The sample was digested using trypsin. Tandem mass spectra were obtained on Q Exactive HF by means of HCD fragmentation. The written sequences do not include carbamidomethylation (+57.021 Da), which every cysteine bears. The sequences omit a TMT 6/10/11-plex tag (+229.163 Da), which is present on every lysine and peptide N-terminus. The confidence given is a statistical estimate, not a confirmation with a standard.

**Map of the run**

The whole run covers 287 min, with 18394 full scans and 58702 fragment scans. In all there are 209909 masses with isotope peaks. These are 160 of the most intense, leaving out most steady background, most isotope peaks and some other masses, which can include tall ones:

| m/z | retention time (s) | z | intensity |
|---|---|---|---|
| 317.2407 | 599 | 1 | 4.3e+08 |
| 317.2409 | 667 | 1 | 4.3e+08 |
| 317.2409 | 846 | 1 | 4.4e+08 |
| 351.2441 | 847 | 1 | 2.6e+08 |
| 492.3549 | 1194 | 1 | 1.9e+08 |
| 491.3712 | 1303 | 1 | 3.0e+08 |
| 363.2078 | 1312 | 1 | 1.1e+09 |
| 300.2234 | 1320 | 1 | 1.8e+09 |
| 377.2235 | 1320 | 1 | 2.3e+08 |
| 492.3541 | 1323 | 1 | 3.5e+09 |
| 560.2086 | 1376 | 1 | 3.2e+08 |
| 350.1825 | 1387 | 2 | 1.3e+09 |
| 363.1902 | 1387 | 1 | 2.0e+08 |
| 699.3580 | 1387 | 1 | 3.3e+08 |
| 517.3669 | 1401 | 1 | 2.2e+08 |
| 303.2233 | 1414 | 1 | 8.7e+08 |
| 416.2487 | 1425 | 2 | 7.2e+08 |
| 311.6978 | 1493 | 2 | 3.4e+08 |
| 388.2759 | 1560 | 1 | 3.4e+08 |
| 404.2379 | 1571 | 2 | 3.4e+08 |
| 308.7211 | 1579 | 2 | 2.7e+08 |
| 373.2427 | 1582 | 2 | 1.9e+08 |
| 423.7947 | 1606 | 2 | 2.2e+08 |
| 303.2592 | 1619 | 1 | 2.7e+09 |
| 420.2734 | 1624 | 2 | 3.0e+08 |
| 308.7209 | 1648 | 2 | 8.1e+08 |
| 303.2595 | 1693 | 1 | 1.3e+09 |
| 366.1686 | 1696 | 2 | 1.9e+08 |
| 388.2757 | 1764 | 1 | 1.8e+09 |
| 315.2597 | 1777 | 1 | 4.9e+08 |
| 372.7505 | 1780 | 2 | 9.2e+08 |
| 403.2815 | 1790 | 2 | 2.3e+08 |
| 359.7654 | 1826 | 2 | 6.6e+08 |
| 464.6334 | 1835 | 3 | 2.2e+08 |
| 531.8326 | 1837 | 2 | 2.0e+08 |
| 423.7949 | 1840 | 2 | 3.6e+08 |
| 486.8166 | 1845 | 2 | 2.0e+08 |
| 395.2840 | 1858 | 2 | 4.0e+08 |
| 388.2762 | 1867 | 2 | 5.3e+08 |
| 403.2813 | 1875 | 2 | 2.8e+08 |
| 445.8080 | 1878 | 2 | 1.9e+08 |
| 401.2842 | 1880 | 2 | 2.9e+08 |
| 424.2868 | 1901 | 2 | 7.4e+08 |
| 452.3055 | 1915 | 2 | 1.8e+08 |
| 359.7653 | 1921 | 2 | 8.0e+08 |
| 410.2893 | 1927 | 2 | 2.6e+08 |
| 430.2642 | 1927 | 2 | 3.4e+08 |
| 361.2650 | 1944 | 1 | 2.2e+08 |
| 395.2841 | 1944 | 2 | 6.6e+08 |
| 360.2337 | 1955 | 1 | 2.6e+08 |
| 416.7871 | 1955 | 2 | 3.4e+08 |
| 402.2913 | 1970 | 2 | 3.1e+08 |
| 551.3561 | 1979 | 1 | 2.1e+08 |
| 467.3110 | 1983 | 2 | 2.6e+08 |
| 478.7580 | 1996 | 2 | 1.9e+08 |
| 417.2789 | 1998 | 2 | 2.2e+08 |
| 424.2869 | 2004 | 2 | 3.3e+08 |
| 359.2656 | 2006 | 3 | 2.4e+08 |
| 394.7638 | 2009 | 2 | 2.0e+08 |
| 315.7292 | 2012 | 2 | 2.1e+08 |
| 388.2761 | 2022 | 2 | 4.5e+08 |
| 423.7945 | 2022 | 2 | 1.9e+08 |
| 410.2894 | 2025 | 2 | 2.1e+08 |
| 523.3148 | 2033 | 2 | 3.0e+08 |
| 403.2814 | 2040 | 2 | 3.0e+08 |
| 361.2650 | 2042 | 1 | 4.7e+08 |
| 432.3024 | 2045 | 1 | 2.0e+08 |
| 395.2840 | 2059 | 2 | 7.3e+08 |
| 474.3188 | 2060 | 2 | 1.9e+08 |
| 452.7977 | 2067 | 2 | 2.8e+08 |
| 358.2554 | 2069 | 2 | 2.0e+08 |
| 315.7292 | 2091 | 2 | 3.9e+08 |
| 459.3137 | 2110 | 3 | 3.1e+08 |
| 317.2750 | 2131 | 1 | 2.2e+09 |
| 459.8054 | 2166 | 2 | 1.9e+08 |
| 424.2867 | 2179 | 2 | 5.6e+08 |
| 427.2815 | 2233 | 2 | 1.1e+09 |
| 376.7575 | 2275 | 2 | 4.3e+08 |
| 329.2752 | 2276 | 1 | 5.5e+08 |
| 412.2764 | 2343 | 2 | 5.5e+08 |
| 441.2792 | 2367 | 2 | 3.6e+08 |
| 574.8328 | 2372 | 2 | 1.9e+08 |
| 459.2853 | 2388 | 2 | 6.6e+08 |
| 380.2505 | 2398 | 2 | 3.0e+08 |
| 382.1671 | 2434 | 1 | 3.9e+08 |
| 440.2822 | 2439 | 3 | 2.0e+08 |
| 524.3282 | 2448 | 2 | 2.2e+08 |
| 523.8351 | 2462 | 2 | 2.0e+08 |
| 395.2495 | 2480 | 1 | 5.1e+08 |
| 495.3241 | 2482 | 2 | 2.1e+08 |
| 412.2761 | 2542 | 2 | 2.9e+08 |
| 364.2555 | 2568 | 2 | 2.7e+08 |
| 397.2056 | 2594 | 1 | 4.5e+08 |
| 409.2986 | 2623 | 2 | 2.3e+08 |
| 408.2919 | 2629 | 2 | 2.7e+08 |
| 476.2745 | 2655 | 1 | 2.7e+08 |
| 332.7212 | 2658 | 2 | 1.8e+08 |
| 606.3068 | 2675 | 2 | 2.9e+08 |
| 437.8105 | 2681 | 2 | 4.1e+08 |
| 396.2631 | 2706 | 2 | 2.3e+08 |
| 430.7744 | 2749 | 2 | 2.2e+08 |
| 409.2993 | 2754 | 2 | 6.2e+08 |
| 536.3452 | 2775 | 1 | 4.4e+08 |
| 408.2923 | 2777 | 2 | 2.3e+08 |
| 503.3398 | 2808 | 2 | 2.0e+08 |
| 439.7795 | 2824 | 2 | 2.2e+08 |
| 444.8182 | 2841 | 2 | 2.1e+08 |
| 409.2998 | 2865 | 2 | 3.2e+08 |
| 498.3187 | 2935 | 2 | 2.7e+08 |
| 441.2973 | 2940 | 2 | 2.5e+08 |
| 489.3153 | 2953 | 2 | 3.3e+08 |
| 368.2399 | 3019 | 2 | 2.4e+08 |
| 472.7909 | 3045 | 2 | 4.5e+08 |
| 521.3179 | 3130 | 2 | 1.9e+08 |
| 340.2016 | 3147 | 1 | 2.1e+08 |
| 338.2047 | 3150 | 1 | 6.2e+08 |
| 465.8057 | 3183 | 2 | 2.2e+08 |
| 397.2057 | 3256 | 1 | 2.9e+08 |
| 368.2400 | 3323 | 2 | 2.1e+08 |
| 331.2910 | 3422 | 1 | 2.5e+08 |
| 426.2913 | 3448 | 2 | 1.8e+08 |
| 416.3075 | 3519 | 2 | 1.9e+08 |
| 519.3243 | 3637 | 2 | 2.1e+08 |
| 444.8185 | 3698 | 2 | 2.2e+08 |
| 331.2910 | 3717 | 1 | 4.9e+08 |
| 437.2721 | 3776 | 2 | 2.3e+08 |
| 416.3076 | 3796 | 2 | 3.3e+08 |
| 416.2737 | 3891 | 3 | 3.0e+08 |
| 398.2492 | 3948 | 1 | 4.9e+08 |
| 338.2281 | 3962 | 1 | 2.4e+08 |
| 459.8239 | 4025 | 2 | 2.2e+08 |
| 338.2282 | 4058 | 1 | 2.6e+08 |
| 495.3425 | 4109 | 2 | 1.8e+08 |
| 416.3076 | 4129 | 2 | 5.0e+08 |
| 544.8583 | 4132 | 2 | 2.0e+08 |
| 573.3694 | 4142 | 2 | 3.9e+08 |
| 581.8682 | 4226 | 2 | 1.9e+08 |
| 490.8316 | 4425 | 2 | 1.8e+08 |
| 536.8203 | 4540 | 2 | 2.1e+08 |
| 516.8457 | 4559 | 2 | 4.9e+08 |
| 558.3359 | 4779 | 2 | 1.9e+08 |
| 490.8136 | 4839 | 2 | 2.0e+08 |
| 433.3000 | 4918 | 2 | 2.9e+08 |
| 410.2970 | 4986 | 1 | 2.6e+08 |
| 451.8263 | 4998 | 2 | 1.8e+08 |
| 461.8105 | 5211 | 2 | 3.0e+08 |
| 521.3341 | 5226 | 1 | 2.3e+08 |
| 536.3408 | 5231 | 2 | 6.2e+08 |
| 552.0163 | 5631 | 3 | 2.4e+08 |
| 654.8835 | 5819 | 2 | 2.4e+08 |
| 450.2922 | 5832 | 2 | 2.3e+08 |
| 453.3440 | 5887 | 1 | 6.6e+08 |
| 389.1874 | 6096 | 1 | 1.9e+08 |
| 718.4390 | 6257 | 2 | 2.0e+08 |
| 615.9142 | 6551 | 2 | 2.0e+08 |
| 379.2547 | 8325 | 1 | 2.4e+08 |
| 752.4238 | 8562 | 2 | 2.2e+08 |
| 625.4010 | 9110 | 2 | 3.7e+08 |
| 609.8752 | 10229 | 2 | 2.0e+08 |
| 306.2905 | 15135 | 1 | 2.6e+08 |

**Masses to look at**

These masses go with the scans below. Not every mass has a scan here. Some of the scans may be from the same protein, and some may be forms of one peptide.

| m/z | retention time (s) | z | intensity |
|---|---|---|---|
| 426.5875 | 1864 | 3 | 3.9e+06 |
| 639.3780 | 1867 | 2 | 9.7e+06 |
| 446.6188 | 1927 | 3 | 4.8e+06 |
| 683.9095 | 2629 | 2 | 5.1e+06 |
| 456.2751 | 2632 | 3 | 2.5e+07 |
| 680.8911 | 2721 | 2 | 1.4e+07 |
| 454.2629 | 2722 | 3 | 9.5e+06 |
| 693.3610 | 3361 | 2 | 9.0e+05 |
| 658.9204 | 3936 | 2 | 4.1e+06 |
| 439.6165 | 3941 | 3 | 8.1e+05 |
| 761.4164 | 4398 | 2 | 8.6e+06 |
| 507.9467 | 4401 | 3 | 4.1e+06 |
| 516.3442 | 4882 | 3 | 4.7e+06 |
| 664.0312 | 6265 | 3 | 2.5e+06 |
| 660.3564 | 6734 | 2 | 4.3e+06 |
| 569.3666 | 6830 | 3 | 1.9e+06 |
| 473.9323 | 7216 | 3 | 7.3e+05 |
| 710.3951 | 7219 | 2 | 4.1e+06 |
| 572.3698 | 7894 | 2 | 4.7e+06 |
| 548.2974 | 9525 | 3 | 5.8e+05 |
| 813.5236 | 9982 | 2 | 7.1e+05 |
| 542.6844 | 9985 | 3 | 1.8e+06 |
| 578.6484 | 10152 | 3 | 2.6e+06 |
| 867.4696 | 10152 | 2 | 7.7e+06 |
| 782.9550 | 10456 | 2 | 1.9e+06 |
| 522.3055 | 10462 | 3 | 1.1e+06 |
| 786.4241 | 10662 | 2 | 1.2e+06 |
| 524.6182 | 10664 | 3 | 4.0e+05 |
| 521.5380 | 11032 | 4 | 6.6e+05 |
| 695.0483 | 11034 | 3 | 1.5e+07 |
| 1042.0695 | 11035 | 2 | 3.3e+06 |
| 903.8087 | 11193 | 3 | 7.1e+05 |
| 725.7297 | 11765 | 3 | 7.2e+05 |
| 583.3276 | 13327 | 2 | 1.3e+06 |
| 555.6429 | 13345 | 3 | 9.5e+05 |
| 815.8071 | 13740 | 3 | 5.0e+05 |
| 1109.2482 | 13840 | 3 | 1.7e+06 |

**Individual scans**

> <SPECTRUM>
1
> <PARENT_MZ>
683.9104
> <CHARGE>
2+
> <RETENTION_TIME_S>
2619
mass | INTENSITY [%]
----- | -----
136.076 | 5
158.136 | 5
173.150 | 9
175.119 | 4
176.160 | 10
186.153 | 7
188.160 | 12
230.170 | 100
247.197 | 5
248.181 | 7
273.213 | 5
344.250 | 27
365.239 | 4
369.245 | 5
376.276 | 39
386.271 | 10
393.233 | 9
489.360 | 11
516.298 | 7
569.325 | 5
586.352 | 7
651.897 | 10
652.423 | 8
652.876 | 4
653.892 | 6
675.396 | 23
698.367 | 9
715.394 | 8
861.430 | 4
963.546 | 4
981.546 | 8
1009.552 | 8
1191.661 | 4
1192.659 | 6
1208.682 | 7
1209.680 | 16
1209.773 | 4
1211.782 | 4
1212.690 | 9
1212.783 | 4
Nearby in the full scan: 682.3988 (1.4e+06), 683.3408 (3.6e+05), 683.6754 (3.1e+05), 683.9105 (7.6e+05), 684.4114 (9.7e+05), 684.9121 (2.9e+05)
Marked peaks: 136.08: Y immonium | 230.17: tag ion | 376.28: y1+ | 386.27: b1+ | 489.36: y2+ | 569.33: b3-NH3+ | 586.35: b3+ | 652.42: y3+ | 675.40: precursor-NH3++ | 698.37: b4-NH3+ | 715.39: b4+ | 861.43: b5-NH3+ | 981.55: y6+
Interpretation: RAEEYLK
Confidence: almost certain, 99%

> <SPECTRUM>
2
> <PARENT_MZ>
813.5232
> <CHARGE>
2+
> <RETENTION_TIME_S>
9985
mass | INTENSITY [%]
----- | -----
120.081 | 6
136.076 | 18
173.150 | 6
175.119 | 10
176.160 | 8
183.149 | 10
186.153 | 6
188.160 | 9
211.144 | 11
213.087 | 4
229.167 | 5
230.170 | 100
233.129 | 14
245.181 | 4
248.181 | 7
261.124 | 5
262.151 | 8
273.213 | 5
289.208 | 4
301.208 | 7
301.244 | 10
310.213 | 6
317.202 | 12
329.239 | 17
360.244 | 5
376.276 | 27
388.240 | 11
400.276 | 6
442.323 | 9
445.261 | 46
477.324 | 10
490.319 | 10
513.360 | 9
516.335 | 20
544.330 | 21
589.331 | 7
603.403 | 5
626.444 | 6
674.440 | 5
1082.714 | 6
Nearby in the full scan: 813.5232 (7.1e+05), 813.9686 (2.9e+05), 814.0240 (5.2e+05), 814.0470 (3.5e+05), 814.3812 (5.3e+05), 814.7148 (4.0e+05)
Marked peaks: 230.17: tag ion | 289.21: a1+ | 310.21: int(VPI) | 317.20: b1+ | 360.24: a2+ | 376.28: y1+ | 388.24: b2+ | 445.26: b3+ | 490.32: y2+ | 516.34: a4+ | 544.33: b4+ | 603.40: y3+ | 674.44: y4+ | 1082.71: y8+
Interpretation: SAGVPIVVAINK
Confidence: almost certain, 99%

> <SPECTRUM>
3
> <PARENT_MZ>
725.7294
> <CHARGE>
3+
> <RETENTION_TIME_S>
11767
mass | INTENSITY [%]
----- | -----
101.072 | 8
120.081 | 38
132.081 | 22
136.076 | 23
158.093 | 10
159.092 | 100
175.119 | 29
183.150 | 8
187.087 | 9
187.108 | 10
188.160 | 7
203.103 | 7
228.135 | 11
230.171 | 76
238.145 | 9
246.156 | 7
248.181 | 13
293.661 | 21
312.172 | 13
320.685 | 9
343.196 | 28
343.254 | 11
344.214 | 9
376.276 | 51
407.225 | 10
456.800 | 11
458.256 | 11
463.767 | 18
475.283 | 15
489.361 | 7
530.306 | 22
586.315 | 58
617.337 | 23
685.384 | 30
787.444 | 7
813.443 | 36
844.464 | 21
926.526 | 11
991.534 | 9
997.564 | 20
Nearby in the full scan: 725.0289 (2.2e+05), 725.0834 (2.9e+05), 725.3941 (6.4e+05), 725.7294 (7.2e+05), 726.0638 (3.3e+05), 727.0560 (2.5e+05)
Marked peaks: 101.07: Q immonium | 120.08: F immonium | 158.09: y1-NH3+ | 159.09: W immonium | 175.12: y1+ | 228.14: int(QV) | 230.17: tag ion | 246.16: y2+ | 344.21: b1+ | 458.26: b2+ | 530.31: y5+ | 586.32: b3+ | 617.34: y6+ | 685.38: b4+ | 787.44: y8+ | 813.44: b5+ | 844.46: y9+ | 926.53: b6+ | 991.53: y10+ | 997.56: b7+
Interpretation: NNQVQLAWFGGLSGVQAR as its M+1 isotope
Confidence: almost certain, 99%

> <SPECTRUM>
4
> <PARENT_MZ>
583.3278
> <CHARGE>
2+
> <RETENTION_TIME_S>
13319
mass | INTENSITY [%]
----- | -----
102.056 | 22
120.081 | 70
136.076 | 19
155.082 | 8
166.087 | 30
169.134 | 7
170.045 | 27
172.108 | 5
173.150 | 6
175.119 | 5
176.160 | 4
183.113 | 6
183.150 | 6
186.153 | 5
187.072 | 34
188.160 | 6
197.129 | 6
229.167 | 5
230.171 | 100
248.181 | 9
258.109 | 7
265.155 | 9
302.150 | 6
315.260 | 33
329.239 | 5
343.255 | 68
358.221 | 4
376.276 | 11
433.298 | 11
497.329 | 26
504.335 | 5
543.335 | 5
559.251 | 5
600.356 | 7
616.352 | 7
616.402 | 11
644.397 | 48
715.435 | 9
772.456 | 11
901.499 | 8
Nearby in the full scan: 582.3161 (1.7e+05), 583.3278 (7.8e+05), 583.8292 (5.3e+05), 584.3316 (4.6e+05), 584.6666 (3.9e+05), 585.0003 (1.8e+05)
Marked peaks: 102.06: E immonium | 120.08: F immonium | 155.08: int(PG) | 166.09: y1+ | 187.07: int(GE) | 230.17: tag ion | 258.11: int(AGE) | 265.16: y2+ | 302.15: int(PGF) | 315.26: a1+ | 343.26: b1+ | 497.33: b3+ | 559.25: int(PGFAGE) | 616.40: a4+ | 644.40: b4+ | 715.44: b5+ | 772.46: b6+ | 901.50: b7+
Interpretation: IPGFAGEVF
Confidence: almost certain, 99%

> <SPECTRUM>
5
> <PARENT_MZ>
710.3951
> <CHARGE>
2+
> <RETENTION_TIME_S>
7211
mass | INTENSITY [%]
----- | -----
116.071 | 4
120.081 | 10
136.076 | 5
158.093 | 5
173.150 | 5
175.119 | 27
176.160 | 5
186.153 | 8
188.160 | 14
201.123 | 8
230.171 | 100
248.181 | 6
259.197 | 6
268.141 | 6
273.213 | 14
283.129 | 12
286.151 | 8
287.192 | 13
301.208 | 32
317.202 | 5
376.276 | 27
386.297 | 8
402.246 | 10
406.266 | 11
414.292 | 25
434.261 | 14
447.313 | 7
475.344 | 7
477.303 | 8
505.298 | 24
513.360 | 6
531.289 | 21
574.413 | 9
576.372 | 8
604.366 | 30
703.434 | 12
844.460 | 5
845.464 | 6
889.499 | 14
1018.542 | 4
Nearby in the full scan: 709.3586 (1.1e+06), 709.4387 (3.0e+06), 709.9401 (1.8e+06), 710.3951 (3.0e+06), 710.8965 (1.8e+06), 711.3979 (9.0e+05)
Marked peaks: 120.08: F immonium | 158.09: y1-NH3+ | 175.12: y1+ | 230.17: tag ion | 259.20: a1+ | 286.15: y2-NH3+ | 287.19: b1+ | 402.25: y3+ | 406.27: a2+ | 434.26: b2+ | 477.30: a3+ | 505.30: b3+ | 531.29: y4+ | 576.37: a4+ | 604.37: b4+ | 703.43: b5+ | 889.50: b7+ | 1018.54: b8+
Interpretation: GFAVVADEVQR
Confidence: almost certain, 99%

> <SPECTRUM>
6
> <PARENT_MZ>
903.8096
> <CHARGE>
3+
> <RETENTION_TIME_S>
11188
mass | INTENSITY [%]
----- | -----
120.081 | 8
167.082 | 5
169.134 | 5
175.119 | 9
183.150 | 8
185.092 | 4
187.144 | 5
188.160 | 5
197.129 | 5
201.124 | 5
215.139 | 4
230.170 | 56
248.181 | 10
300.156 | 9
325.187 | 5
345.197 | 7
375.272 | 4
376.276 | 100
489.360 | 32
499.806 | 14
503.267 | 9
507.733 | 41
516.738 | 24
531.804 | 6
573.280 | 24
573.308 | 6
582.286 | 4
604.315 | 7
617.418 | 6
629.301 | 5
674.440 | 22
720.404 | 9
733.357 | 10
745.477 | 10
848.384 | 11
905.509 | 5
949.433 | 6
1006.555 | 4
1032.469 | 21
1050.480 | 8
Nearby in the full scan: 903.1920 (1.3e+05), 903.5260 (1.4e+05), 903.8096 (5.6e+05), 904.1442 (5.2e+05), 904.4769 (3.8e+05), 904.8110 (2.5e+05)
Marked peaks: 187.14: int(TI-CO) | 197.13: int(TI-H2O) | 215.14: int(TI) | 230.17: tag ion | 300.16: int(IAD) | 376.28: y1+ | 489.36: y2+ | 503.27: b3+ | 604.32: b4+ | 617.42: y3+ | 674.44: y4+ | 733.36: b5+ | 745.48: y5+ | 848.38: b6+ | 905.51: y6+ | 949.43: b7+ | 1006.56: y7+ | 1032.47: b8-H2O+ | 1050.48: b8+
Interpretation: SGETEDTTIADLAVATCAGQIK
Confidence: almost certain, 99%

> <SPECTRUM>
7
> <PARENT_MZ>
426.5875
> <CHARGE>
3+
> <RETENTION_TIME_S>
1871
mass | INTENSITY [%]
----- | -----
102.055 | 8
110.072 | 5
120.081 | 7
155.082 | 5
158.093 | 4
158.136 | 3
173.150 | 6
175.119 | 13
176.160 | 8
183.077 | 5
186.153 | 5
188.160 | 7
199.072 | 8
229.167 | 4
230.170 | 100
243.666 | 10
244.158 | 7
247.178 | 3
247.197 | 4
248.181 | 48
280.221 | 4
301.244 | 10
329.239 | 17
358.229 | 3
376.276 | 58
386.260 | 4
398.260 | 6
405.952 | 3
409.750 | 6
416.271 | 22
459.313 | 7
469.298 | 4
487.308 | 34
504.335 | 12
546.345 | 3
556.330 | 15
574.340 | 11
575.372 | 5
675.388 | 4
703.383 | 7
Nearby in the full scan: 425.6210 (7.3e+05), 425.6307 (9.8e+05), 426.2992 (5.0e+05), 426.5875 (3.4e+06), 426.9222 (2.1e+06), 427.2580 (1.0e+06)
Marked peaks: 102.06: E immonium | 230.17: tag ion | 244.16: y3-NH3++ | 376.28: y1+ | 416.27: y2-NH3+ | 459.31: a3+ | 469.30: b3-H2O+ | 487.31: b3+ | 504.34: y3+ | 546.35: a4+ | 556.33: b4-H2O+ | 574.34: b4+ | 575.37: y4+ | 675.39: a5+ | 703.38: b5+
Interpretation: ISGSEAAGK
Confidence: almost certain, 98%

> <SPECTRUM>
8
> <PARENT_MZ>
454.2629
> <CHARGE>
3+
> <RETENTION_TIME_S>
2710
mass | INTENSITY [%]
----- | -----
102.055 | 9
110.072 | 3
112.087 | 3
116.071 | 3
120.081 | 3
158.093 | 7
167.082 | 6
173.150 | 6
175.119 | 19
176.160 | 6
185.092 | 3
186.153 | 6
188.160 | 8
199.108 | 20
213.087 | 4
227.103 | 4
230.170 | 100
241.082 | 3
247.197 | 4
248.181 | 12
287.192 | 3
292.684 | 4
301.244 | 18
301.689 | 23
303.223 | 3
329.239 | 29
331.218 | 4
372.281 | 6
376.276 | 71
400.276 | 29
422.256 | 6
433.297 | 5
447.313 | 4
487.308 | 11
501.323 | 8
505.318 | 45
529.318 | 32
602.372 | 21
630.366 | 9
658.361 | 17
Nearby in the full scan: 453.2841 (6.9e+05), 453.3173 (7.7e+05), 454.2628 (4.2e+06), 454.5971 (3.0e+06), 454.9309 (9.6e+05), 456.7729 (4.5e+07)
Marked peaks: 102.06: E immonium | 199.11: int(TP) | 227.10: int(PE) | 230.17: tag ion | 292.68: y3-H2O++ | 301.24: a1+ | 301.69: y3++ | 329.24: b1+ | 372.28: a2+ | 376.28: y1+ | 400.28: b2+ | 487.31: y2-H2O+ | 501.32: a3+ | 505.32: y2+ | 529.32: b3+ | 602.37: y3+ | 630.37: a4+ | 658.36: b4+
Interpretation: VAEETPEK
Confidence: almost certain, 99%

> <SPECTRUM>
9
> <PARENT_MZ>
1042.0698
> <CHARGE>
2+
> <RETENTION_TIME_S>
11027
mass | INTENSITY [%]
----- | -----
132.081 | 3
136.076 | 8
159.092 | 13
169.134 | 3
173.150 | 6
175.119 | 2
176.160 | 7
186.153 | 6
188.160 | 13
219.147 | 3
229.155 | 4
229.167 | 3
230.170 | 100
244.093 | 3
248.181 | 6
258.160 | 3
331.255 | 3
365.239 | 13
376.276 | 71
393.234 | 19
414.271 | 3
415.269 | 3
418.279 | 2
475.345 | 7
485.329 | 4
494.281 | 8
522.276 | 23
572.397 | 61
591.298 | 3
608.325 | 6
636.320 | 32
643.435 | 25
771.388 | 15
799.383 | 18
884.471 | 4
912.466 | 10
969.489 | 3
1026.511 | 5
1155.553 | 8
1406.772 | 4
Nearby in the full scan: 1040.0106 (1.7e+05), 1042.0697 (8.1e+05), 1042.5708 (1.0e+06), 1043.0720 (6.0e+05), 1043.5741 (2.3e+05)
Marked peaks: 136.08: Y immonium | 159.09: W immonium | 230.17: tag ion | 244.09: int(EN) | 365.24: a1+ | 376.28: y1+ | 393.23: b1+ | 475.35: y2+ | 494.28: a2+ | 522.28: b2+ | 572.40: y3+ | 608.33: a3+ | 636.32: b3+ | 643.44: y4+ | 771.39: a4+ | 799.38: b4+ | 884.47: a5+ | 912.47: b5+ | 969.49: b6+ | 1026.51: b7+ | 1155.55: b8+
Interpretation: YENYIGGEWVAPVK
Confidence: almost certain, 99%

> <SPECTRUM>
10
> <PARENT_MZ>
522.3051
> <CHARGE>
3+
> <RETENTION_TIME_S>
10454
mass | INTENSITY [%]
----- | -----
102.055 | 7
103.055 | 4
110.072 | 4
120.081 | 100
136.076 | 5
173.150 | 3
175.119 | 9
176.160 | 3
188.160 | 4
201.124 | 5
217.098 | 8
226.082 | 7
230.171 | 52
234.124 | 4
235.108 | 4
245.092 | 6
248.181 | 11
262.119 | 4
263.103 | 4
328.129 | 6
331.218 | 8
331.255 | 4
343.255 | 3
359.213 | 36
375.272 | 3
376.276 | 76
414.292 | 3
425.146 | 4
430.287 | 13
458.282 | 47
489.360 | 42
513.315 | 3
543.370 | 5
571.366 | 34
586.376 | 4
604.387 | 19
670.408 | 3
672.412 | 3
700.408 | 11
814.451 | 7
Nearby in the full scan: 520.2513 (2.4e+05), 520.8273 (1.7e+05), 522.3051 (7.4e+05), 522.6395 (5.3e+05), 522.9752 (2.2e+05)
Marked peaks: 102.06: E immonium | 120.08: F immonium | 230.17: tag ion | 234.12: int(NF-CO) | 235.11: int(FD-CO) | 262.12: int(NF) | 263.10: int(FD) | 331.22: a1+ | 359.21: b1+ | 376.28: y1+ | 430.29: a2+ | 458.28: b2+ | 489.36: y2+ | 543.37: a3+ | 571.37: b3+ | 586.38: y3-H2O+ | 604.39: y3+ | 672.41: a4+ | 700.41: b4+ | 814.45: b5+
Interpretation: EVLENFDLK
Confidence: almost certain, 99%

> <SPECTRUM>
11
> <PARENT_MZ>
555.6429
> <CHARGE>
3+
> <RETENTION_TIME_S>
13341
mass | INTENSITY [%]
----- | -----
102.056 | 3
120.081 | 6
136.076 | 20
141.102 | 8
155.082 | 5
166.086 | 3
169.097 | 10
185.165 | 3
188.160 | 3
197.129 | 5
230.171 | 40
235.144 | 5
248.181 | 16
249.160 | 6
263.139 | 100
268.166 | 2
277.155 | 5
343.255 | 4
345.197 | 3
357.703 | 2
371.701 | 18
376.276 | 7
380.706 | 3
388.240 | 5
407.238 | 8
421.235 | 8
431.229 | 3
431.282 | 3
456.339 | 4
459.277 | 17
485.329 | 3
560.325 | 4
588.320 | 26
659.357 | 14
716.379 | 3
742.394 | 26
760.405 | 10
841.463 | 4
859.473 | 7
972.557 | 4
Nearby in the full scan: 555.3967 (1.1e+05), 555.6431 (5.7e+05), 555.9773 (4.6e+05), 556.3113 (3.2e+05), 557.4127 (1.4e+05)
Marked peaks: 102.06: E immonium | 120.08: F immonium | 136.08: Y immonium | 141.10: int(PA-CO) | 166.09: y1+ | 169.10: int(PA) | 197.13: int(VP) | 230.17: tag ion | 249.16: int(IY-CO) | 263.14: y2+ | 268.17: int(VPA) | 277.16: int(IY) | 388.24: b2+ | 431.23: y4+ | 431.28: a3+ | 459.28: b3+ | 560.33: a4+ | 588.32: b4+ | 659.36: b5+ | 742.39: b6-H2O+ | 760.41: b6+ | 841.46: b7-H2O+ | 859.47: b7+ | 972.56: b8+
Interpretation: TGAEATVIYVPAPF
Confidence: almost certain, 99%

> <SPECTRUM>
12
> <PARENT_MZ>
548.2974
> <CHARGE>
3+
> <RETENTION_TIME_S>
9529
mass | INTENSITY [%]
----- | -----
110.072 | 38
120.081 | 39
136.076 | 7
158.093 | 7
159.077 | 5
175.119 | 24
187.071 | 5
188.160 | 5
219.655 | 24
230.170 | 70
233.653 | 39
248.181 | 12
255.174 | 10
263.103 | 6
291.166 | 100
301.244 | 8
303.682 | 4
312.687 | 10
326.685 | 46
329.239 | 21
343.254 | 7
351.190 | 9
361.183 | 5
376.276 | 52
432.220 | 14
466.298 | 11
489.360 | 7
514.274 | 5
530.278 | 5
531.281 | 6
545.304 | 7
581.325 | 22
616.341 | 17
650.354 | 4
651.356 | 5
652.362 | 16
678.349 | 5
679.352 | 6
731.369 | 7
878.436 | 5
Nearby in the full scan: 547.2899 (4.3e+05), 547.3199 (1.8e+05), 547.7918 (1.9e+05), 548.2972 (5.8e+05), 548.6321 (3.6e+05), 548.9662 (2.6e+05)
Marked peaks: 110.07: H immonium | 120.08: F immonium | 158.09: y1-NH3+ | 159.08: int(DA-CO) | 175.12: y1+ | 187.07: int(DA) | 230.17: tag ion | 233.65: b2++ | 263.10: int(FD) | 291.17: b3++ | 301.24: a1+ | 326.69: b4++ | 329.24: b1+ | 361.18: y3+ | 432.22: y4+ | 466.30: b2+ | 514.27: b7++ | 545.30: y5+ | 581.33: b3+ | 616.34: y6+ | 652.36: b4+ | 731.37: y7+ | 878.44: y8+
Interpretation: VHDALFDALAGER
Confidence: almost certain, 99%

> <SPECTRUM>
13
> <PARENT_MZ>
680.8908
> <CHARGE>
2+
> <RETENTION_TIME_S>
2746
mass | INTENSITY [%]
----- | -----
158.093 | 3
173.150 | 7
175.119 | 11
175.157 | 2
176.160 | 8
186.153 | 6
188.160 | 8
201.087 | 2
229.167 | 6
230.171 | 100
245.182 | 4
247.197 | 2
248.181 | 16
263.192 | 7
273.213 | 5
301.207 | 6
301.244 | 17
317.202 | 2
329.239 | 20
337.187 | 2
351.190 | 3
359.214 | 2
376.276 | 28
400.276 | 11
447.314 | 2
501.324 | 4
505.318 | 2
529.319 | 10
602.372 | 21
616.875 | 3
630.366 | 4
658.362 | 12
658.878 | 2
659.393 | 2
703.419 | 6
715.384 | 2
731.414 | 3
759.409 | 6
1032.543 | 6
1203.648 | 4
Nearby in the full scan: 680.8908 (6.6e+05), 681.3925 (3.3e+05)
The same neutral mass as scan 8, in a different charge state. Shared peaks include scan 8's b1+, b2+, b3+, b4+, y1+, y2+ and y3+.
Marked peaks: 230.17: tag ion | 301.24: a1+ | 329.24: b1+ | 376.28: y1+ | 400.28: b2+ | 501.32: a3+ | 505.32: y2+ | 529.32: b3+ | 602.37: y3+ | 630.37: a4+ | 658.36: b4+ | 703.42: y4+ | 731.41: a5+ | 759.41: b5+ | 1032.54: y7+
Interpretation: VAEETPEK
Confidence: almost certain, 99%

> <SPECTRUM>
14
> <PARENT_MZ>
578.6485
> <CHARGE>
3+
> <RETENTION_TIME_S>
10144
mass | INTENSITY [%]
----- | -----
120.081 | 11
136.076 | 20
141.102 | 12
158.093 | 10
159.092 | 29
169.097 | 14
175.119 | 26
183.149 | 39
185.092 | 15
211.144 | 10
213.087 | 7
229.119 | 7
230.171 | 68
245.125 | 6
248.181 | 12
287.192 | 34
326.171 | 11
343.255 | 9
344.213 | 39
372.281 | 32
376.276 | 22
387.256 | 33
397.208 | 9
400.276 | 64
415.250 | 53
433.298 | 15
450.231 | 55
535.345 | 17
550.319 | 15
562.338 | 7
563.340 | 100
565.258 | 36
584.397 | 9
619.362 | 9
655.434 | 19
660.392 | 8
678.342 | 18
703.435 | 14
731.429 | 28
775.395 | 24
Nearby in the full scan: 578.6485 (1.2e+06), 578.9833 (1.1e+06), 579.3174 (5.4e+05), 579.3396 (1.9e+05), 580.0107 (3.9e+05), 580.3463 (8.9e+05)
Marked peaks: 136.08: Y immonium | 141.10: int(PA-CO) | 158.09: y1-NH3+ | 169.10: int(PA) | 175.12: y1+ | 183.15: int(PL-CO) | 185.09: int(DP-CO) | 211.14: int(PL) | 213.09: int(DP) | 229.12: int(ID) | 230.17: tag ion | 245.13: y2-NH3+ | 287.19: b1+ | 326.17: int(IDP) | 372.28: a2+ | 397.21: int(PAID) | 400.28: b2+ | 450.23: y4+ | 535.35: a3+ | 563.34: b3+ | 565.26: y5+ | 660.39: b4+ | 678.34: y6+ | 703.44: a5+ | 731.43: b5+ | 775.40: y7+
Interpretation: GIYPAIDPLDSTSR
Confidence: almost certain, 99%

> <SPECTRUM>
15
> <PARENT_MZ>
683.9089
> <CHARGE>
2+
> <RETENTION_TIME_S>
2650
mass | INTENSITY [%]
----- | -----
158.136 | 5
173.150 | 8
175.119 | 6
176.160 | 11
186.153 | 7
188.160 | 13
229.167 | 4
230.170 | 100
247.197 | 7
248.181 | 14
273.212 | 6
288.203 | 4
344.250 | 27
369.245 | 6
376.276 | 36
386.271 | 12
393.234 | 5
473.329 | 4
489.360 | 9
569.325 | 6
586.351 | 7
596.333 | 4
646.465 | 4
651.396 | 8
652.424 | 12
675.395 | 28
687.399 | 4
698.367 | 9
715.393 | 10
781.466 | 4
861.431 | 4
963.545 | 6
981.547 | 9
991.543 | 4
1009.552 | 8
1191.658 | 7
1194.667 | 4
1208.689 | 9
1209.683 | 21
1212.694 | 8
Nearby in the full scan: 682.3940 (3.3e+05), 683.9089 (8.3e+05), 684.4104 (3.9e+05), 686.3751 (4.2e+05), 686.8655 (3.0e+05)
Same precursor as scan 1. Recurring here: scan 1's b1+, b3+, b4+, y1+, y2+, y3+ and y6+.
Marked peaks: 230.17: tag ion | 376.28: y1+ | 386.27: b1+ | 489.36: y2+ | 569.33: b3-NH3+ | 586.35: b3+ | 652.42: y3+ | 675.40: precursor-NH3++ | 687.40: a4+ | 698.37: b4-NH3+ | 715.39: b4+ | 781.47: y4+ | 861.43: b5-NH3+ | 963.55: a6+ | 981.55: y6+ | 991.54: b6+
Interpretation: RAEEYLK
Confidence: almost certain, 99%

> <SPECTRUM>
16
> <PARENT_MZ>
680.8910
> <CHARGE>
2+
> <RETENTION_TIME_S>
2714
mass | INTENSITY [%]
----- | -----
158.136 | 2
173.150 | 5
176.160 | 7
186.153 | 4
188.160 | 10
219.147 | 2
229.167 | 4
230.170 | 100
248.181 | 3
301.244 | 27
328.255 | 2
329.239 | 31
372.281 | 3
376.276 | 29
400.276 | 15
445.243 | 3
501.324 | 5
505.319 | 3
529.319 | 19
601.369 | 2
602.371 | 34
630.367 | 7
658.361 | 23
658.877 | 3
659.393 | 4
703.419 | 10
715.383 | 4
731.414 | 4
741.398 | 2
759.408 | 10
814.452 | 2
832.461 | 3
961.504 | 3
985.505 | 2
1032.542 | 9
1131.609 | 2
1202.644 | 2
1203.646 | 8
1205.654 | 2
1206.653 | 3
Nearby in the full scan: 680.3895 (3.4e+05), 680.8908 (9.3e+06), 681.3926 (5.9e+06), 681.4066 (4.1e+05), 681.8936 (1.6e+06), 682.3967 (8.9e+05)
The same precursor as scan 13. Recurring here: scan 13's b3+, b4+, b5+, y1+, y2+, y3+, y4+ and y7+.
Marked peaks: 230.17: tag ion | 301.24: a1+ | 329.24: b1+ | 372.28: a2+ | 376.28: y1+ | 400.28: b2+ | 501.32: a3+ | 505.32: y2+ | 529.32: b3+ | 602.37: y3+ | 630.37: a4+ | 658.36: b4+ | 703.42: y4+ | 731.41: a5+ | 741.40: b5-H2O+ | 759.41: b5+ | 814.45: y5-H2O+ | 832.46: y5+ | 961.50: y6+ | 985.51: b7+ | 1032.54: y7+
Interpretation: VAEETPEK
Confidence: almost certain, 99%

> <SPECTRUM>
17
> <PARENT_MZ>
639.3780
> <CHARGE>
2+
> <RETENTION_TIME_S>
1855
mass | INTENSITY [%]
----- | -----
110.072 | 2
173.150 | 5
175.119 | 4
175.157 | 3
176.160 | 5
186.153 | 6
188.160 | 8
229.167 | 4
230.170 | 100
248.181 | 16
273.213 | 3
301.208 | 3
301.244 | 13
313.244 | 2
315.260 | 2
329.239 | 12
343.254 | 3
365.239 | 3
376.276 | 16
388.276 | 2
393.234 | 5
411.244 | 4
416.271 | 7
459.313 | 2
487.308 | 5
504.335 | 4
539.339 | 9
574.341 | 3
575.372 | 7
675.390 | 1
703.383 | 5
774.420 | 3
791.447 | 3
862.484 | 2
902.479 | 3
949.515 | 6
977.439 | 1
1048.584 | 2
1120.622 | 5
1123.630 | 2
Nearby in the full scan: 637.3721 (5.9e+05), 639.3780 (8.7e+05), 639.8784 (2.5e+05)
Same neutral mass as scan 7, at another charge and at about the same time. Recurring here: scan 7's b3+, b4+, b5+, y1+, y3+ and y4+.
Marked peaks: 230.17: tag ion | 315.26: a1+ | 343.25: b1+ | 376.28: y1+ | 416.27: y2-NH3+ | 459.31: a3+ | 487.31: b3+ | 504.34: y3+ | 574.34: b4+ | 575.37: y4+ | 675.39: a5+ | 703.38: b5+ | 774.42: b6+ | 791.45: y6+ | 902.48: b8+
Interpretation: ISGSEAAGK
Confidence: almost certain, 99%

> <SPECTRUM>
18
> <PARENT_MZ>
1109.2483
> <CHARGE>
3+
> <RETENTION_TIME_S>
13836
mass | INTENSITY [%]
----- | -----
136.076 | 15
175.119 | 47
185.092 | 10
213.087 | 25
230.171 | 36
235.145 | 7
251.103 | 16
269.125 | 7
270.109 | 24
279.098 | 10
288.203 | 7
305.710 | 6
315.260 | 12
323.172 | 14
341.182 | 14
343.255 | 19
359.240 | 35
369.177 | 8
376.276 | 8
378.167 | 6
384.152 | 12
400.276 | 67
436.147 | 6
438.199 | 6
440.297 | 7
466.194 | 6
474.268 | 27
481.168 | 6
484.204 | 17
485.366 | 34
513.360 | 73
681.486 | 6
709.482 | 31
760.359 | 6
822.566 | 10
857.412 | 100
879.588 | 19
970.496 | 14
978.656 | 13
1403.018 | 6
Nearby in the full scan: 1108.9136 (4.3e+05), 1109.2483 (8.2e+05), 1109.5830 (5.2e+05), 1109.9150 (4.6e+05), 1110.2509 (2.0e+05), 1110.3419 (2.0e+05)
Marked peaks: 136.08: Y immonium | 175.12: y1+ | 185.09: int(DP-CO) | 213.09: int(DP) | 230.17: tag ion | 251.10: int(DY-CO) | 269.13: int(PGN) | 270.11: int(PDG) | 279.10: int(DY) | 288.20: y2+ | 315.26: a1+ | 343.26: b1+ | 359.24: y3+ | 369.18: int(PDGV) | 378.17: int(VDY) | 384.15: int(PGND) | 400.28: b2+ | 474.27: y4+ | 484.20: int(PDGVD) | 485.37: a3+ | 513.36: b3+ | 681.49: a5+ | 709.48: b5+ | 760.36: y7+ | 822.57: b6+ | 857.41: y8+ | 879.59: b7+ | 970.50: y9+ | 978.66: b8+
Interpretation: LGIPVIGVVDTNSDPDGVDYVIPGNDDAIR as its M+1 isotope
Confidence: highly likely, 90%

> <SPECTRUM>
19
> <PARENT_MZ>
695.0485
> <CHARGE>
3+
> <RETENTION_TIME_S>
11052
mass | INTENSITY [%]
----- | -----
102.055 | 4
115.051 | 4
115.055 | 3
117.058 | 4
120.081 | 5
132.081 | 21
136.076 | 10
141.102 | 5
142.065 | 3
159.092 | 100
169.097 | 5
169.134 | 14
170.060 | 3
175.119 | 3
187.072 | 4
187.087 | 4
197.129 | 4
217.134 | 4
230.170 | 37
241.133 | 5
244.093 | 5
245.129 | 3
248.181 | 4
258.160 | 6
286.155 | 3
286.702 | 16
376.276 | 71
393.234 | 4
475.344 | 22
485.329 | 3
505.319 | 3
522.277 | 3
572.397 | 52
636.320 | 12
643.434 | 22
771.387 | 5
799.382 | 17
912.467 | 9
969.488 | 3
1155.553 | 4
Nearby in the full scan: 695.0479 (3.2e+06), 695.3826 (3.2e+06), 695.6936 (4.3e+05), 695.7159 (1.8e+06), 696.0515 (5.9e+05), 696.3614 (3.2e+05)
Same neutral mass as scan 9, at another charge and at about the same time. The peaks in common include that scan's b4+, b5+, b6+, b8+, y1+, y2+, y3+ and y4+.
Marked peaks: 102.06: E immonium | 115.05: int(GG) | 136.08: Y immonium | 141.10: int(AP-CO) | 159.09: W immonium | 169.10: int(AP) | 169.13: int(PV-CO) | 187.07: int(GE) | 197.13: int(PV) | 230.17: tag ion | 244.09: int(EN) | 258.16: int(WV-CO) | 286.16: int(WV) | 286.70: y3++ | 376.28: y1+ | 393.23: b1+ | 475.34: y2+ | 522.28: b2+ | 572.40: y3+ | 636.32: b3+ | 643.43: y4+ | 771.39: a4+ | 799.38: b4+ | 912.47: b5+ | 969.49: b6+ | 1155.55: b8+
Interpretation: YENYIGGEWVAPVK
Confidence: almost certain, 99%

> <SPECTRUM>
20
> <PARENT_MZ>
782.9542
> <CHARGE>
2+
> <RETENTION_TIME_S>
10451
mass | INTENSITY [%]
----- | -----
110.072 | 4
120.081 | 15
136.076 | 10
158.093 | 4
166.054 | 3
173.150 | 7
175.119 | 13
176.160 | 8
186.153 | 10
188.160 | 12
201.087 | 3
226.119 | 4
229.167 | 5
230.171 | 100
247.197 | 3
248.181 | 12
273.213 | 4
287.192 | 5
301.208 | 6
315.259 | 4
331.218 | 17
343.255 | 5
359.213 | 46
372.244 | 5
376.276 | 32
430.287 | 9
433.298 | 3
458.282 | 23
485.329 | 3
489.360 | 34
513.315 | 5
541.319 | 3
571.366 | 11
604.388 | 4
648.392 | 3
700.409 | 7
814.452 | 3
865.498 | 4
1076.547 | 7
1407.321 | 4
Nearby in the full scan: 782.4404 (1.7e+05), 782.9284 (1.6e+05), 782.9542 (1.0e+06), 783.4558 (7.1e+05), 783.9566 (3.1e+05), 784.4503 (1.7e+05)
Same neutral mass as scan 10, at another charge and at about the same time. Recurring here: that scan's b1+, b2+, b3+, b4+, b5+, y1+, y2+ and y3+.
Marked peaks: 120.08: F immonium | 230.17: tag ion | 331.22: a1+ | 359.21: b1+ | 376.28: y1+ | 430.29: a2+ | 458.28: b2+ | 489.36: y2+ | 571.37: b3+ | 604.39: y3+ | 700.41: b4+ | 814.45: b5+ | 865.50: y5+ | 1076.55: b7+
Interpretation: EVLENFDLK
Confidence: almost certain, 99%

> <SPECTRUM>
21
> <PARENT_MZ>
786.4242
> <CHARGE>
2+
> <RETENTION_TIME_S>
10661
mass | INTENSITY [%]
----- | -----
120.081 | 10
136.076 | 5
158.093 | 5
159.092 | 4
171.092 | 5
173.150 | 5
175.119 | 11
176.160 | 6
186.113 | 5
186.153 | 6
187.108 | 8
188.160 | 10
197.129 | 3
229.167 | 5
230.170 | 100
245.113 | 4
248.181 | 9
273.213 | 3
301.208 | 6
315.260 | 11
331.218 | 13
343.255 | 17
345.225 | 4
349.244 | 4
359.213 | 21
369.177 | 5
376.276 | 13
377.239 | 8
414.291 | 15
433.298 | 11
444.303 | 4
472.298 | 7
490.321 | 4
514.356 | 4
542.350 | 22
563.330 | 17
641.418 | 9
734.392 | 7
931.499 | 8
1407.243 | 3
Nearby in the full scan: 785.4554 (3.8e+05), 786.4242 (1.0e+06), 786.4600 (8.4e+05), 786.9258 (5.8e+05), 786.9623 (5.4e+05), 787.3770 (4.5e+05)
Marked peaks: 120.08: F immonium | 230.17: tag ion | 331.22: a1+ | 359.21: b1+ | 376.28: y1+ | 433.30: y2+ | 444.30: a2+ | 472.30: b2+ | 734.39: b4+
Interpretation: ELFDEFEGK
Confidence: almost certain, 99%

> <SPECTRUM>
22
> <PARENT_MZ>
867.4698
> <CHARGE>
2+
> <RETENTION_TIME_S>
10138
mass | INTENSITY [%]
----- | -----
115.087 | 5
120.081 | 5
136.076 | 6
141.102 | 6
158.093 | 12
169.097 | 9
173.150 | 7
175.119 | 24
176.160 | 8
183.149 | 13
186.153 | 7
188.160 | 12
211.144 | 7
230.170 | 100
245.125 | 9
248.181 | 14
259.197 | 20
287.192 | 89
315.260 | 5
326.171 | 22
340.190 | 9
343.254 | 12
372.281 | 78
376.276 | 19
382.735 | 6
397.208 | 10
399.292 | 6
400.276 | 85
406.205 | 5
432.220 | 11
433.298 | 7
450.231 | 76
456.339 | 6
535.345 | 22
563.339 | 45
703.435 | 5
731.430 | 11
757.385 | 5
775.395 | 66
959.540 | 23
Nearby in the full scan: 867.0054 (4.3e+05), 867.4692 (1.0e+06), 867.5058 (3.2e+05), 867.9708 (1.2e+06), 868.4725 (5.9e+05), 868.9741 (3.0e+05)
The same neutral mass as scan 14, in a different charge state and at about the same time. Shared peaks include that scan's b1+, b2+, b3+, b5+, y1+, y4+ and y7+.
Marked peaks: 136.08: Y immonium | 141.10: int(PA-CO) | 158.09: y1-NH3+ | 169.10: int(PA) | 175.12: y1+ | 183.15: int(PL-CO) | 211.14: int(PL) | 230.17: tag ion | 245.13: y2-NH3+ | 259.20: a1+ | 287.19: b1+ | 326.17: int(IDP) | 372.28: a2+ | 397.21: int(PAID) | 400.28: b2+ | 432.22: y4-H2O+ | 450.23: y4+ | 535.35: a3+ | 563.34: b3+ | 703.44: a5+ | 731.43: b5+ | 757.39: y7-H2O+ | 775.40: y7+ | 959.54: b7+
Interpretation: GIYPAIDPLDSTSR
Confidence: almost certain, 99%

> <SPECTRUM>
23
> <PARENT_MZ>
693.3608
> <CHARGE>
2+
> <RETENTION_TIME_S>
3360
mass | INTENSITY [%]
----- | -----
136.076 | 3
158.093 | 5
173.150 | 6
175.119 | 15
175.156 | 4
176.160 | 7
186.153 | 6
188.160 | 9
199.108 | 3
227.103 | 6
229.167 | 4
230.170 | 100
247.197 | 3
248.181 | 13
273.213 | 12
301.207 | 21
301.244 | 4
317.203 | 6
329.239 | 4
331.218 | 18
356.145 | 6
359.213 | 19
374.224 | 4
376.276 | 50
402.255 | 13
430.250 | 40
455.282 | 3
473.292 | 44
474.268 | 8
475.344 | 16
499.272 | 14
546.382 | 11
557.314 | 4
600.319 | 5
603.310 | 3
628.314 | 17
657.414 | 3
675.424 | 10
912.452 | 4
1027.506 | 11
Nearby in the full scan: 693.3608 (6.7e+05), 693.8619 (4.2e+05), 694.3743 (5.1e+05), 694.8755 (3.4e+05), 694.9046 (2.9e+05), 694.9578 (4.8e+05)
Marked peaks: 158.09: y1-NH3+ | 175.12: y1+ | 230.17: tag ion | 331.22: a1+ | 359.21: b1+ | 474.27: y4+ | 557.31: b3+ | 603.31: y5+ | 912.45: b6+ | 1027.51: y9+
Interpretation: EPTPEELGER
Confidence: almost certain, 99%

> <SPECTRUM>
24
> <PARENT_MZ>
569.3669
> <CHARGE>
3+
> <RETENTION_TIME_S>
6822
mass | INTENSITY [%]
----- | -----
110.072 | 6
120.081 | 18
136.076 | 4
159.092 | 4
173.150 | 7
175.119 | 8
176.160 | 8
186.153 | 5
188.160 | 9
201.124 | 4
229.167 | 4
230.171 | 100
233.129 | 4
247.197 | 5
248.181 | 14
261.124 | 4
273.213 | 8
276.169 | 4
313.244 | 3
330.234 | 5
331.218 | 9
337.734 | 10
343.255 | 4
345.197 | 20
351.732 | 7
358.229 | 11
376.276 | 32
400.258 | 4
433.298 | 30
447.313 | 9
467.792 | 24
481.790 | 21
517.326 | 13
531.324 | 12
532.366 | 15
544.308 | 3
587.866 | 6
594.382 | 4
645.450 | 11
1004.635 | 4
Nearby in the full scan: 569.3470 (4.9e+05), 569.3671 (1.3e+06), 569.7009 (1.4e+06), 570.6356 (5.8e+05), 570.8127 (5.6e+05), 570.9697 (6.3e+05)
Marked peaks: 136.08: Y immonium | 230.17: tag ion | 345.20: b1+ | 351.73: b2++ | 376.28: y1+ | 400.26: b3++ | 433.30: y2+ | 481.79: b4++ | 531.32: b5++ | 532.37: y3+ | 587.87: b6++ | 645.45: y4+ | 1004.64: y7+
Interpretation: DKPYVLVGK
Confidence: almost certain, 99%

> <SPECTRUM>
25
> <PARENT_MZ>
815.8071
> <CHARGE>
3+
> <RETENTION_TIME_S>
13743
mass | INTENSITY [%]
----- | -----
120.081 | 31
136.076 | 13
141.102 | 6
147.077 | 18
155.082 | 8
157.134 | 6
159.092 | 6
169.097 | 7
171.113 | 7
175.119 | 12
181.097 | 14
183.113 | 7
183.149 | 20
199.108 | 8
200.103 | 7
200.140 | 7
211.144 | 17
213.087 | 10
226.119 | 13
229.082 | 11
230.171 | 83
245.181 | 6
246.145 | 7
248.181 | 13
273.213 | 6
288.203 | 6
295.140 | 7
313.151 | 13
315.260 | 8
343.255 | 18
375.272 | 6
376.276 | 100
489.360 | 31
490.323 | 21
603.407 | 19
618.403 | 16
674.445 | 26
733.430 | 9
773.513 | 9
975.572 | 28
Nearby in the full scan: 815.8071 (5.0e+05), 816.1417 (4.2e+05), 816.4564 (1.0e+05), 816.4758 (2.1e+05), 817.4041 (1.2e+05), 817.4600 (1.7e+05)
Marked peaks: 120.08: F immonium | 171.11: int(AV) | 181.10: int(PT-H2O) | 199.11: int(PT) | 200.10: int(QA) | 213.09: int(DP) | 230.17: tag ion | 245.18: y2++ | 295.14: int(PTN-H2O) | 313.15: int(PTN) | 315.26: a1+ | 343.26: b1+ | 376.28: y1+ | 489.36: y2+ | 490.32: b2+ | 603.41: b3+ | 618.40: y3+ | 674.45: b4+ | 733.43: y4+ | 773.51: b5+ | 975.57: b7+
Interpretation: LFIAVSDPTNIQALDEIK
Confidence: almost certain, 99%

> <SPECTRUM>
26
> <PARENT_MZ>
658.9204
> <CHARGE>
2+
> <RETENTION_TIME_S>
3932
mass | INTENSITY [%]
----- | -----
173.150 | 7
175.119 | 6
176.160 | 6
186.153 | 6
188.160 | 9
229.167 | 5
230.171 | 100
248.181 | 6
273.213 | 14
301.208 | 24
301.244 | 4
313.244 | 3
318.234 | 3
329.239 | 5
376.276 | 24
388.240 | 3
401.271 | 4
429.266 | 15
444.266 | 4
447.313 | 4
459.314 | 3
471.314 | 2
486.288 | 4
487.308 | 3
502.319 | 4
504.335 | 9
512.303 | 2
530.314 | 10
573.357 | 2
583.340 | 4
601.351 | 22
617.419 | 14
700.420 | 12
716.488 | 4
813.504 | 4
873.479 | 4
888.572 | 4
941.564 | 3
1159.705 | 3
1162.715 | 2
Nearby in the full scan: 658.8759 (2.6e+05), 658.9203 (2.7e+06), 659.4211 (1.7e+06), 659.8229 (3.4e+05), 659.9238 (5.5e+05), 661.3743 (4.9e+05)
Marked peaks: 230.17: tag ion | 273.21: a1+ | 301.21: b1+ | 376.28: y1+ | 401.27: a2+ | 429.27: b2+ | 487.31: y2-NH3+ | 502.32: a3+ | 504.34: y2+ | 512.30: b3-H2O+ | 530.31: b3+ | 573.36: a4+ | 583.34: b4-H2O+ | 601.35: b4+ | 617.42: y3+ | 700.42: b5+ | 716.49: y4+ | 813.50: b6+ | 888.57: y6+ | 941.56: b7+
Interpretation: AQTAVLQK
Confidence: almost certain, 99%

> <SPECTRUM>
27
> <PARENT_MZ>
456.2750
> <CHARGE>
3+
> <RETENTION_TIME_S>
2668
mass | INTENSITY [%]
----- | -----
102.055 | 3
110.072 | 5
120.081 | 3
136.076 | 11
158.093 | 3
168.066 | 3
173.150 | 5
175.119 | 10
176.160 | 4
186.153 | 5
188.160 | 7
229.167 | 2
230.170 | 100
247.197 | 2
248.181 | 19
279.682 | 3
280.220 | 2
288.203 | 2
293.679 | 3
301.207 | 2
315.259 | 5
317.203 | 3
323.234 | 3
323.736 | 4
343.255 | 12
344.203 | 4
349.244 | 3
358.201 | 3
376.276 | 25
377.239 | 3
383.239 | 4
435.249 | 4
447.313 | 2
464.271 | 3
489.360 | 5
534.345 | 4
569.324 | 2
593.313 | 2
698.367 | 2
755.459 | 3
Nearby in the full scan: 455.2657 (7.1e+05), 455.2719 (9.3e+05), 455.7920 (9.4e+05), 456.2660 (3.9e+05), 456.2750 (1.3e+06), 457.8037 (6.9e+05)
Marked peaks: 102.06: E immonium | 136.08: Y immonium | 230.17: tag ion | 293.68: b3++ | 358.20: b4++ | 376.28: y1+ | 489.36: y2+ | 569.32: b3-NH3+ | 698.37: b4-NH3+
Interpretation: RAEEYLK
Confidence: almost certain, 98%

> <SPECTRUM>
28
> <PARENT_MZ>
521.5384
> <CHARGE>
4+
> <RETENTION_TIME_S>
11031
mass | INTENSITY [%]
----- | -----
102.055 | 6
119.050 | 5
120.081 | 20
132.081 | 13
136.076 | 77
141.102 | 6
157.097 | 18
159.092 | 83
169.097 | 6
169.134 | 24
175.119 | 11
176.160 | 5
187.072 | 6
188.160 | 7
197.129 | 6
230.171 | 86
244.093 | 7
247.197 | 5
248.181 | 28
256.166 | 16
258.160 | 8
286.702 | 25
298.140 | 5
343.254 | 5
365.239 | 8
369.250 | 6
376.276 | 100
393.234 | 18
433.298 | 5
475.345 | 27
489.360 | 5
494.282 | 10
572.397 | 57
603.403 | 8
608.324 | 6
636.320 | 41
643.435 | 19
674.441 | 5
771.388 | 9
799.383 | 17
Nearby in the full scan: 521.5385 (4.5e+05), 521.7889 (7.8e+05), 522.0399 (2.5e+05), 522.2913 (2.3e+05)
Same neutral mass as scan 9, in a different charge state and at about the same time. The peaks in common include that scan's b1+, b3+, b4+, y1+, y2+, y3+ and y4+.
Marked peaks: 102.06: E immonium | 136.08: Y immonium | 141.10: int(AP-CO) | 159.09: W immonium | 169.10: int(AP) | 169.13: int(PV-CO) | 187.07: int(GE) | 197.13: int(PV) | 230.17: tag ion | 244.09: int(EN) | 286.70: y3++ | 365.24: a1+ | 376.28: y1+ | 393.23: b1+ | 475.35: y2+ | 494.28: a2+ | 572.40: y3+ | 608.32: a3+ | 636.32: b3+ | 643.44: y4+ | 771.39: a4+ | 799.38: b4+
Interpretation: YENYIGGEWVAPVK
Confidence: almost certain, 99%

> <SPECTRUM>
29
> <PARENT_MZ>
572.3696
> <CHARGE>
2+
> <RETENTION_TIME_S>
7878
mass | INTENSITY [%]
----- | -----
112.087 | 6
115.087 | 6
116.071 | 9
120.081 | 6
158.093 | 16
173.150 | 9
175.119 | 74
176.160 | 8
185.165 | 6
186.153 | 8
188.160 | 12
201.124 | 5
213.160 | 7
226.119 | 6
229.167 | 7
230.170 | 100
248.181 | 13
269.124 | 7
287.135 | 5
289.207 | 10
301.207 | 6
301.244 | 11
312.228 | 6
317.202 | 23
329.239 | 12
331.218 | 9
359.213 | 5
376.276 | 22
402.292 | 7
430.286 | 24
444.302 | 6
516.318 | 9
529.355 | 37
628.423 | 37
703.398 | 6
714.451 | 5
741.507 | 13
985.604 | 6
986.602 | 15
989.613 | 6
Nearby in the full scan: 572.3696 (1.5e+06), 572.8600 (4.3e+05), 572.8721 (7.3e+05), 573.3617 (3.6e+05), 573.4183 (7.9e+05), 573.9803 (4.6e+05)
Marked peaks: 112.09: R-NH3 immonium | 158.09: y1-NH3+ | 175.12: y1+ | 185.17: int(IV-CO) | 213.16: int(IV) | 230.17: tag ion | 287.14: y2-NH3+ | 289.21: a1+ | 312.23: int(IVV) | 317.20: b1+ | 402.29: a2+ | 430.29: b2+ | 516.32: y4+ | 529.36: b3+ | 628.42: b4+ | 714.45: y6+ | 741.51: b5+
Interpretation: SIVVLVER
Confidence: almost certain, 99%

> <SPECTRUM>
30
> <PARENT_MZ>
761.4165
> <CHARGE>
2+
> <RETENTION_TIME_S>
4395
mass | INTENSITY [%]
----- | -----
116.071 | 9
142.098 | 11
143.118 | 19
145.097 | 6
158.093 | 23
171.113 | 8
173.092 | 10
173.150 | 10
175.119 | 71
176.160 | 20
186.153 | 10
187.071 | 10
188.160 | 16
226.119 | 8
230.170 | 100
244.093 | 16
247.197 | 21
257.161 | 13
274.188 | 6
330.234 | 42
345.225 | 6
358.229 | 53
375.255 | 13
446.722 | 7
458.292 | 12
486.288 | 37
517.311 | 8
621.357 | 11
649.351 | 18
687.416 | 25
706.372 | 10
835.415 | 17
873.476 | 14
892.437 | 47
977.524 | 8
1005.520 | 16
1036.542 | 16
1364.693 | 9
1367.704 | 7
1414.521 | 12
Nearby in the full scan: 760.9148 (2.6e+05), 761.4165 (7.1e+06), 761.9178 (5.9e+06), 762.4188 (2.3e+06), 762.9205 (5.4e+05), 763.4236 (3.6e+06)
Marked peaks: 143.12: int(GI-CO) | 145.10: int(AT-CO) | 158.09: y1-NH3+ | 171.11: int(GI) | 173.09: int(AT) | 175.12: y1+ | 187.07: int(GE) | 230.17: tag ion | 244.09: int(GEG) | 257.16: y2-NH3+ | 274.19: y2+ | 330.23: a1+ | 345.23: y3+ | 358.23: b1+ | 458.29: a2+ | 486.29: b2+ | 517.31: y5+ | 621.36: a3+ | 649.35: b3+ | 687.42: y7+ | 706.37: b4+ | 835.42: b5+ | 873.48: y9+ | 892.44: b6+ | 977.52: a7+ | 1005.52: b7+ | 1036.54: y10+
Interpretation: QQYGEGIATAVR
Confidence: almost certain, 99%

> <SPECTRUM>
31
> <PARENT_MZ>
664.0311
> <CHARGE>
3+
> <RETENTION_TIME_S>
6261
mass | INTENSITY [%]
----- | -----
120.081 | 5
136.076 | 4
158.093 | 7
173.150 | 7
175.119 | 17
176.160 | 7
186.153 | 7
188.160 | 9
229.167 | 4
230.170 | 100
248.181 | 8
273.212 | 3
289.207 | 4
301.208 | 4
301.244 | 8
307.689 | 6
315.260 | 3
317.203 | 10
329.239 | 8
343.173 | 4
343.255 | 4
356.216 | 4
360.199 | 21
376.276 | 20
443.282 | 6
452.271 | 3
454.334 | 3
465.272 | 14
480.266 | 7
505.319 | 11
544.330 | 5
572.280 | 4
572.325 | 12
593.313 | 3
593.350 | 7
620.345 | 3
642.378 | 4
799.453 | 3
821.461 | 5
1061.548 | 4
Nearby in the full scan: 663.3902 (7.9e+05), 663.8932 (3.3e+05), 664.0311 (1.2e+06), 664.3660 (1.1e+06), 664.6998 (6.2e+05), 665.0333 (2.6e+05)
Marked peaks: 120.08: F immonium | 158.09: y1-NH3+ | 175.12: y1+ | 230.17: tag ion | 301.24: a1+ | 329.24: b1+ | 343.17: y3-NH3+ | 360.20: y3+ | 443.28: b2+ | 465.27: y6++ | 544.33: a3+ | 572.28: y5+ | 572.33: b3+ | 799.45: b5+ | 1061.55: b7+
Interpretation: VNEINFDKPDNAR
Confidence: almost certain, 99%

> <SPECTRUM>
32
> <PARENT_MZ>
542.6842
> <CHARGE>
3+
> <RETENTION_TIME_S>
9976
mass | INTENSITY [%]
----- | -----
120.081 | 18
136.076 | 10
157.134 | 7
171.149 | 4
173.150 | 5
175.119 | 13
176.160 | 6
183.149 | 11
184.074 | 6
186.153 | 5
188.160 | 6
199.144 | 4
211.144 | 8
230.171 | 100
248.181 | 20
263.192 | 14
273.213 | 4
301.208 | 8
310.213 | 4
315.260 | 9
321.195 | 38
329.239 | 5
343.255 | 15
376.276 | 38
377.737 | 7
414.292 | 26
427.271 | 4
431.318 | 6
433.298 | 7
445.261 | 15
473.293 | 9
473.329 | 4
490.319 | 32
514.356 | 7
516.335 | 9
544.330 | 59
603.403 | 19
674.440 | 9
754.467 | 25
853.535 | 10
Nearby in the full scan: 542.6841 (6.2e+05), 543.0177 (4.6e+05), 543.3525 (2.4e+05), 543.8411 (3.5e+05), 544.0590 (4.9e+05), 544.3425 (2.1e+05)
The same neutral mass as scan 2, in a different charge state and at about the same time. Shared peaks include that scan's b3+, b4+, y1+, y2+, y3+ and y4+.
Marked peaks: 230.17: tag ion | 310.21: int(VPI) | 376.28: y1+ | 445.26: b3+ | 473.29: y2-NH3+ | 490.32: y2+ | 516.34: a4+ | 544.33: b4+ | 603.40: y3+ | 674.44: y4+ | 754.47: b6+ | 853.54: b7+
Interpretation: SAGVPIVVAINK
Confidence: almost certain, 99%

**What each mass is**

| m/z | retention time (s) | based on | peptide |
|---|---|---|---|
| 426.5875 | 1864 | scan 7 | ISGSEAAGK |
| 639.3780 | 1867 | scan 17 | ISGSEAAGK |
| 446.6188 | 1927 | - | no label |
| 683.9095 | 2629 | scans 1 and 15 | RAEEYLK |
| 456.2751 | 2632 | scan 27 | RAEEYLK |
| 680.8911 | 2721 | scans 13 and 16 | VAEETPEK |
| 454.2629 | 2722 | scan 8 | VAEETPEK |
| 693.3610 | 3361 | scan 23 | EPTPEELGER |
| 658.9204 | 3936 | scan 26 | AQTAVLQK |
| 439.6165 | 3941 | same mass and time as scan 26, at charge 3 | AQTAVLQK |
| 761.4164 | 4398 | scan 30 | QQYGEGIATAVR |
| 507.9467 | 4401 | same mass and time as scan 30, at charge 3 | QQYGEGIATAVR |
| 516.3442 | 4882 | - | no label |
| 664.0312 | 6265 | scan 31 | VNEINFDKPDNAR |
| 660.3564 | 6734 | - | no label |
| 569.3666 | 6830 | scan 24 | DKPYVLVGK |
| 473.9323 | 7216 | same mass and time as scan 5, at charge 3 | GFAVVADEVQR |
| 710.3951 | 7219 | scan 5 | GFAVVADEVQR |
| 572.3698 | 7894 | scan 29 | SIVVLVER |
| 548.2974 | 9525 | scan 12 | VHDALFDALAGER |
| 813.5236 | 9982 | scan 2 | SAGVPIVVAINK |
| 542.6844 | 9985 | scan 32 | SAGVPIVVAINK |
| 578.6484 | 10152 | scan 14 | GIYPAIDPLDSTSR |
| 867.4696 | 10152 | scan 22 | GIYPAIDPLDSTSR |
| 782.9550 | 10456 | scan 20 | EVLENFDLK |
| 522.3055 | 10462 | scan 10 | EVLENFDLK |
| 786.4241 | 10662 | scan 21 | ELFDEFEGK |
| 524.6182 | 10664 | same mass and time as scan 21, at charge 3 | ELFDEFEGK |
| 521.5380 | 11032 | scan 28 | YENYIGGEWVAPVK |
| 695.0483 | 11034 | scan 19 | YENYIGGEWVAPVK |
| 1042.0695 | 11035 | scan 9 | YENYIGGEWVAPVK |
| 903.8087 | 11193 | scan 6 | SGETEDTTIADLAVATCAGQIK |
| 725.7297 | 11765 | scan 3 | NNQVQLAWFGGLSGVQAR as its M+1 isotope |
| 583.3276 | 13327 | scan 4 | IPGFAGEVF |
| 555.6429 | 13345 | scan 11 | TGAEATVIYVPAPF |
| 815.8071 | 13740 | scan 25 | LFIAVSDPTNIQALDEIK |
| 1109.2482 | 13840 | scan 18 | LGIPVIGVVDTNSDPDGVDYVIPGNDDAIR as its M+1 isotope |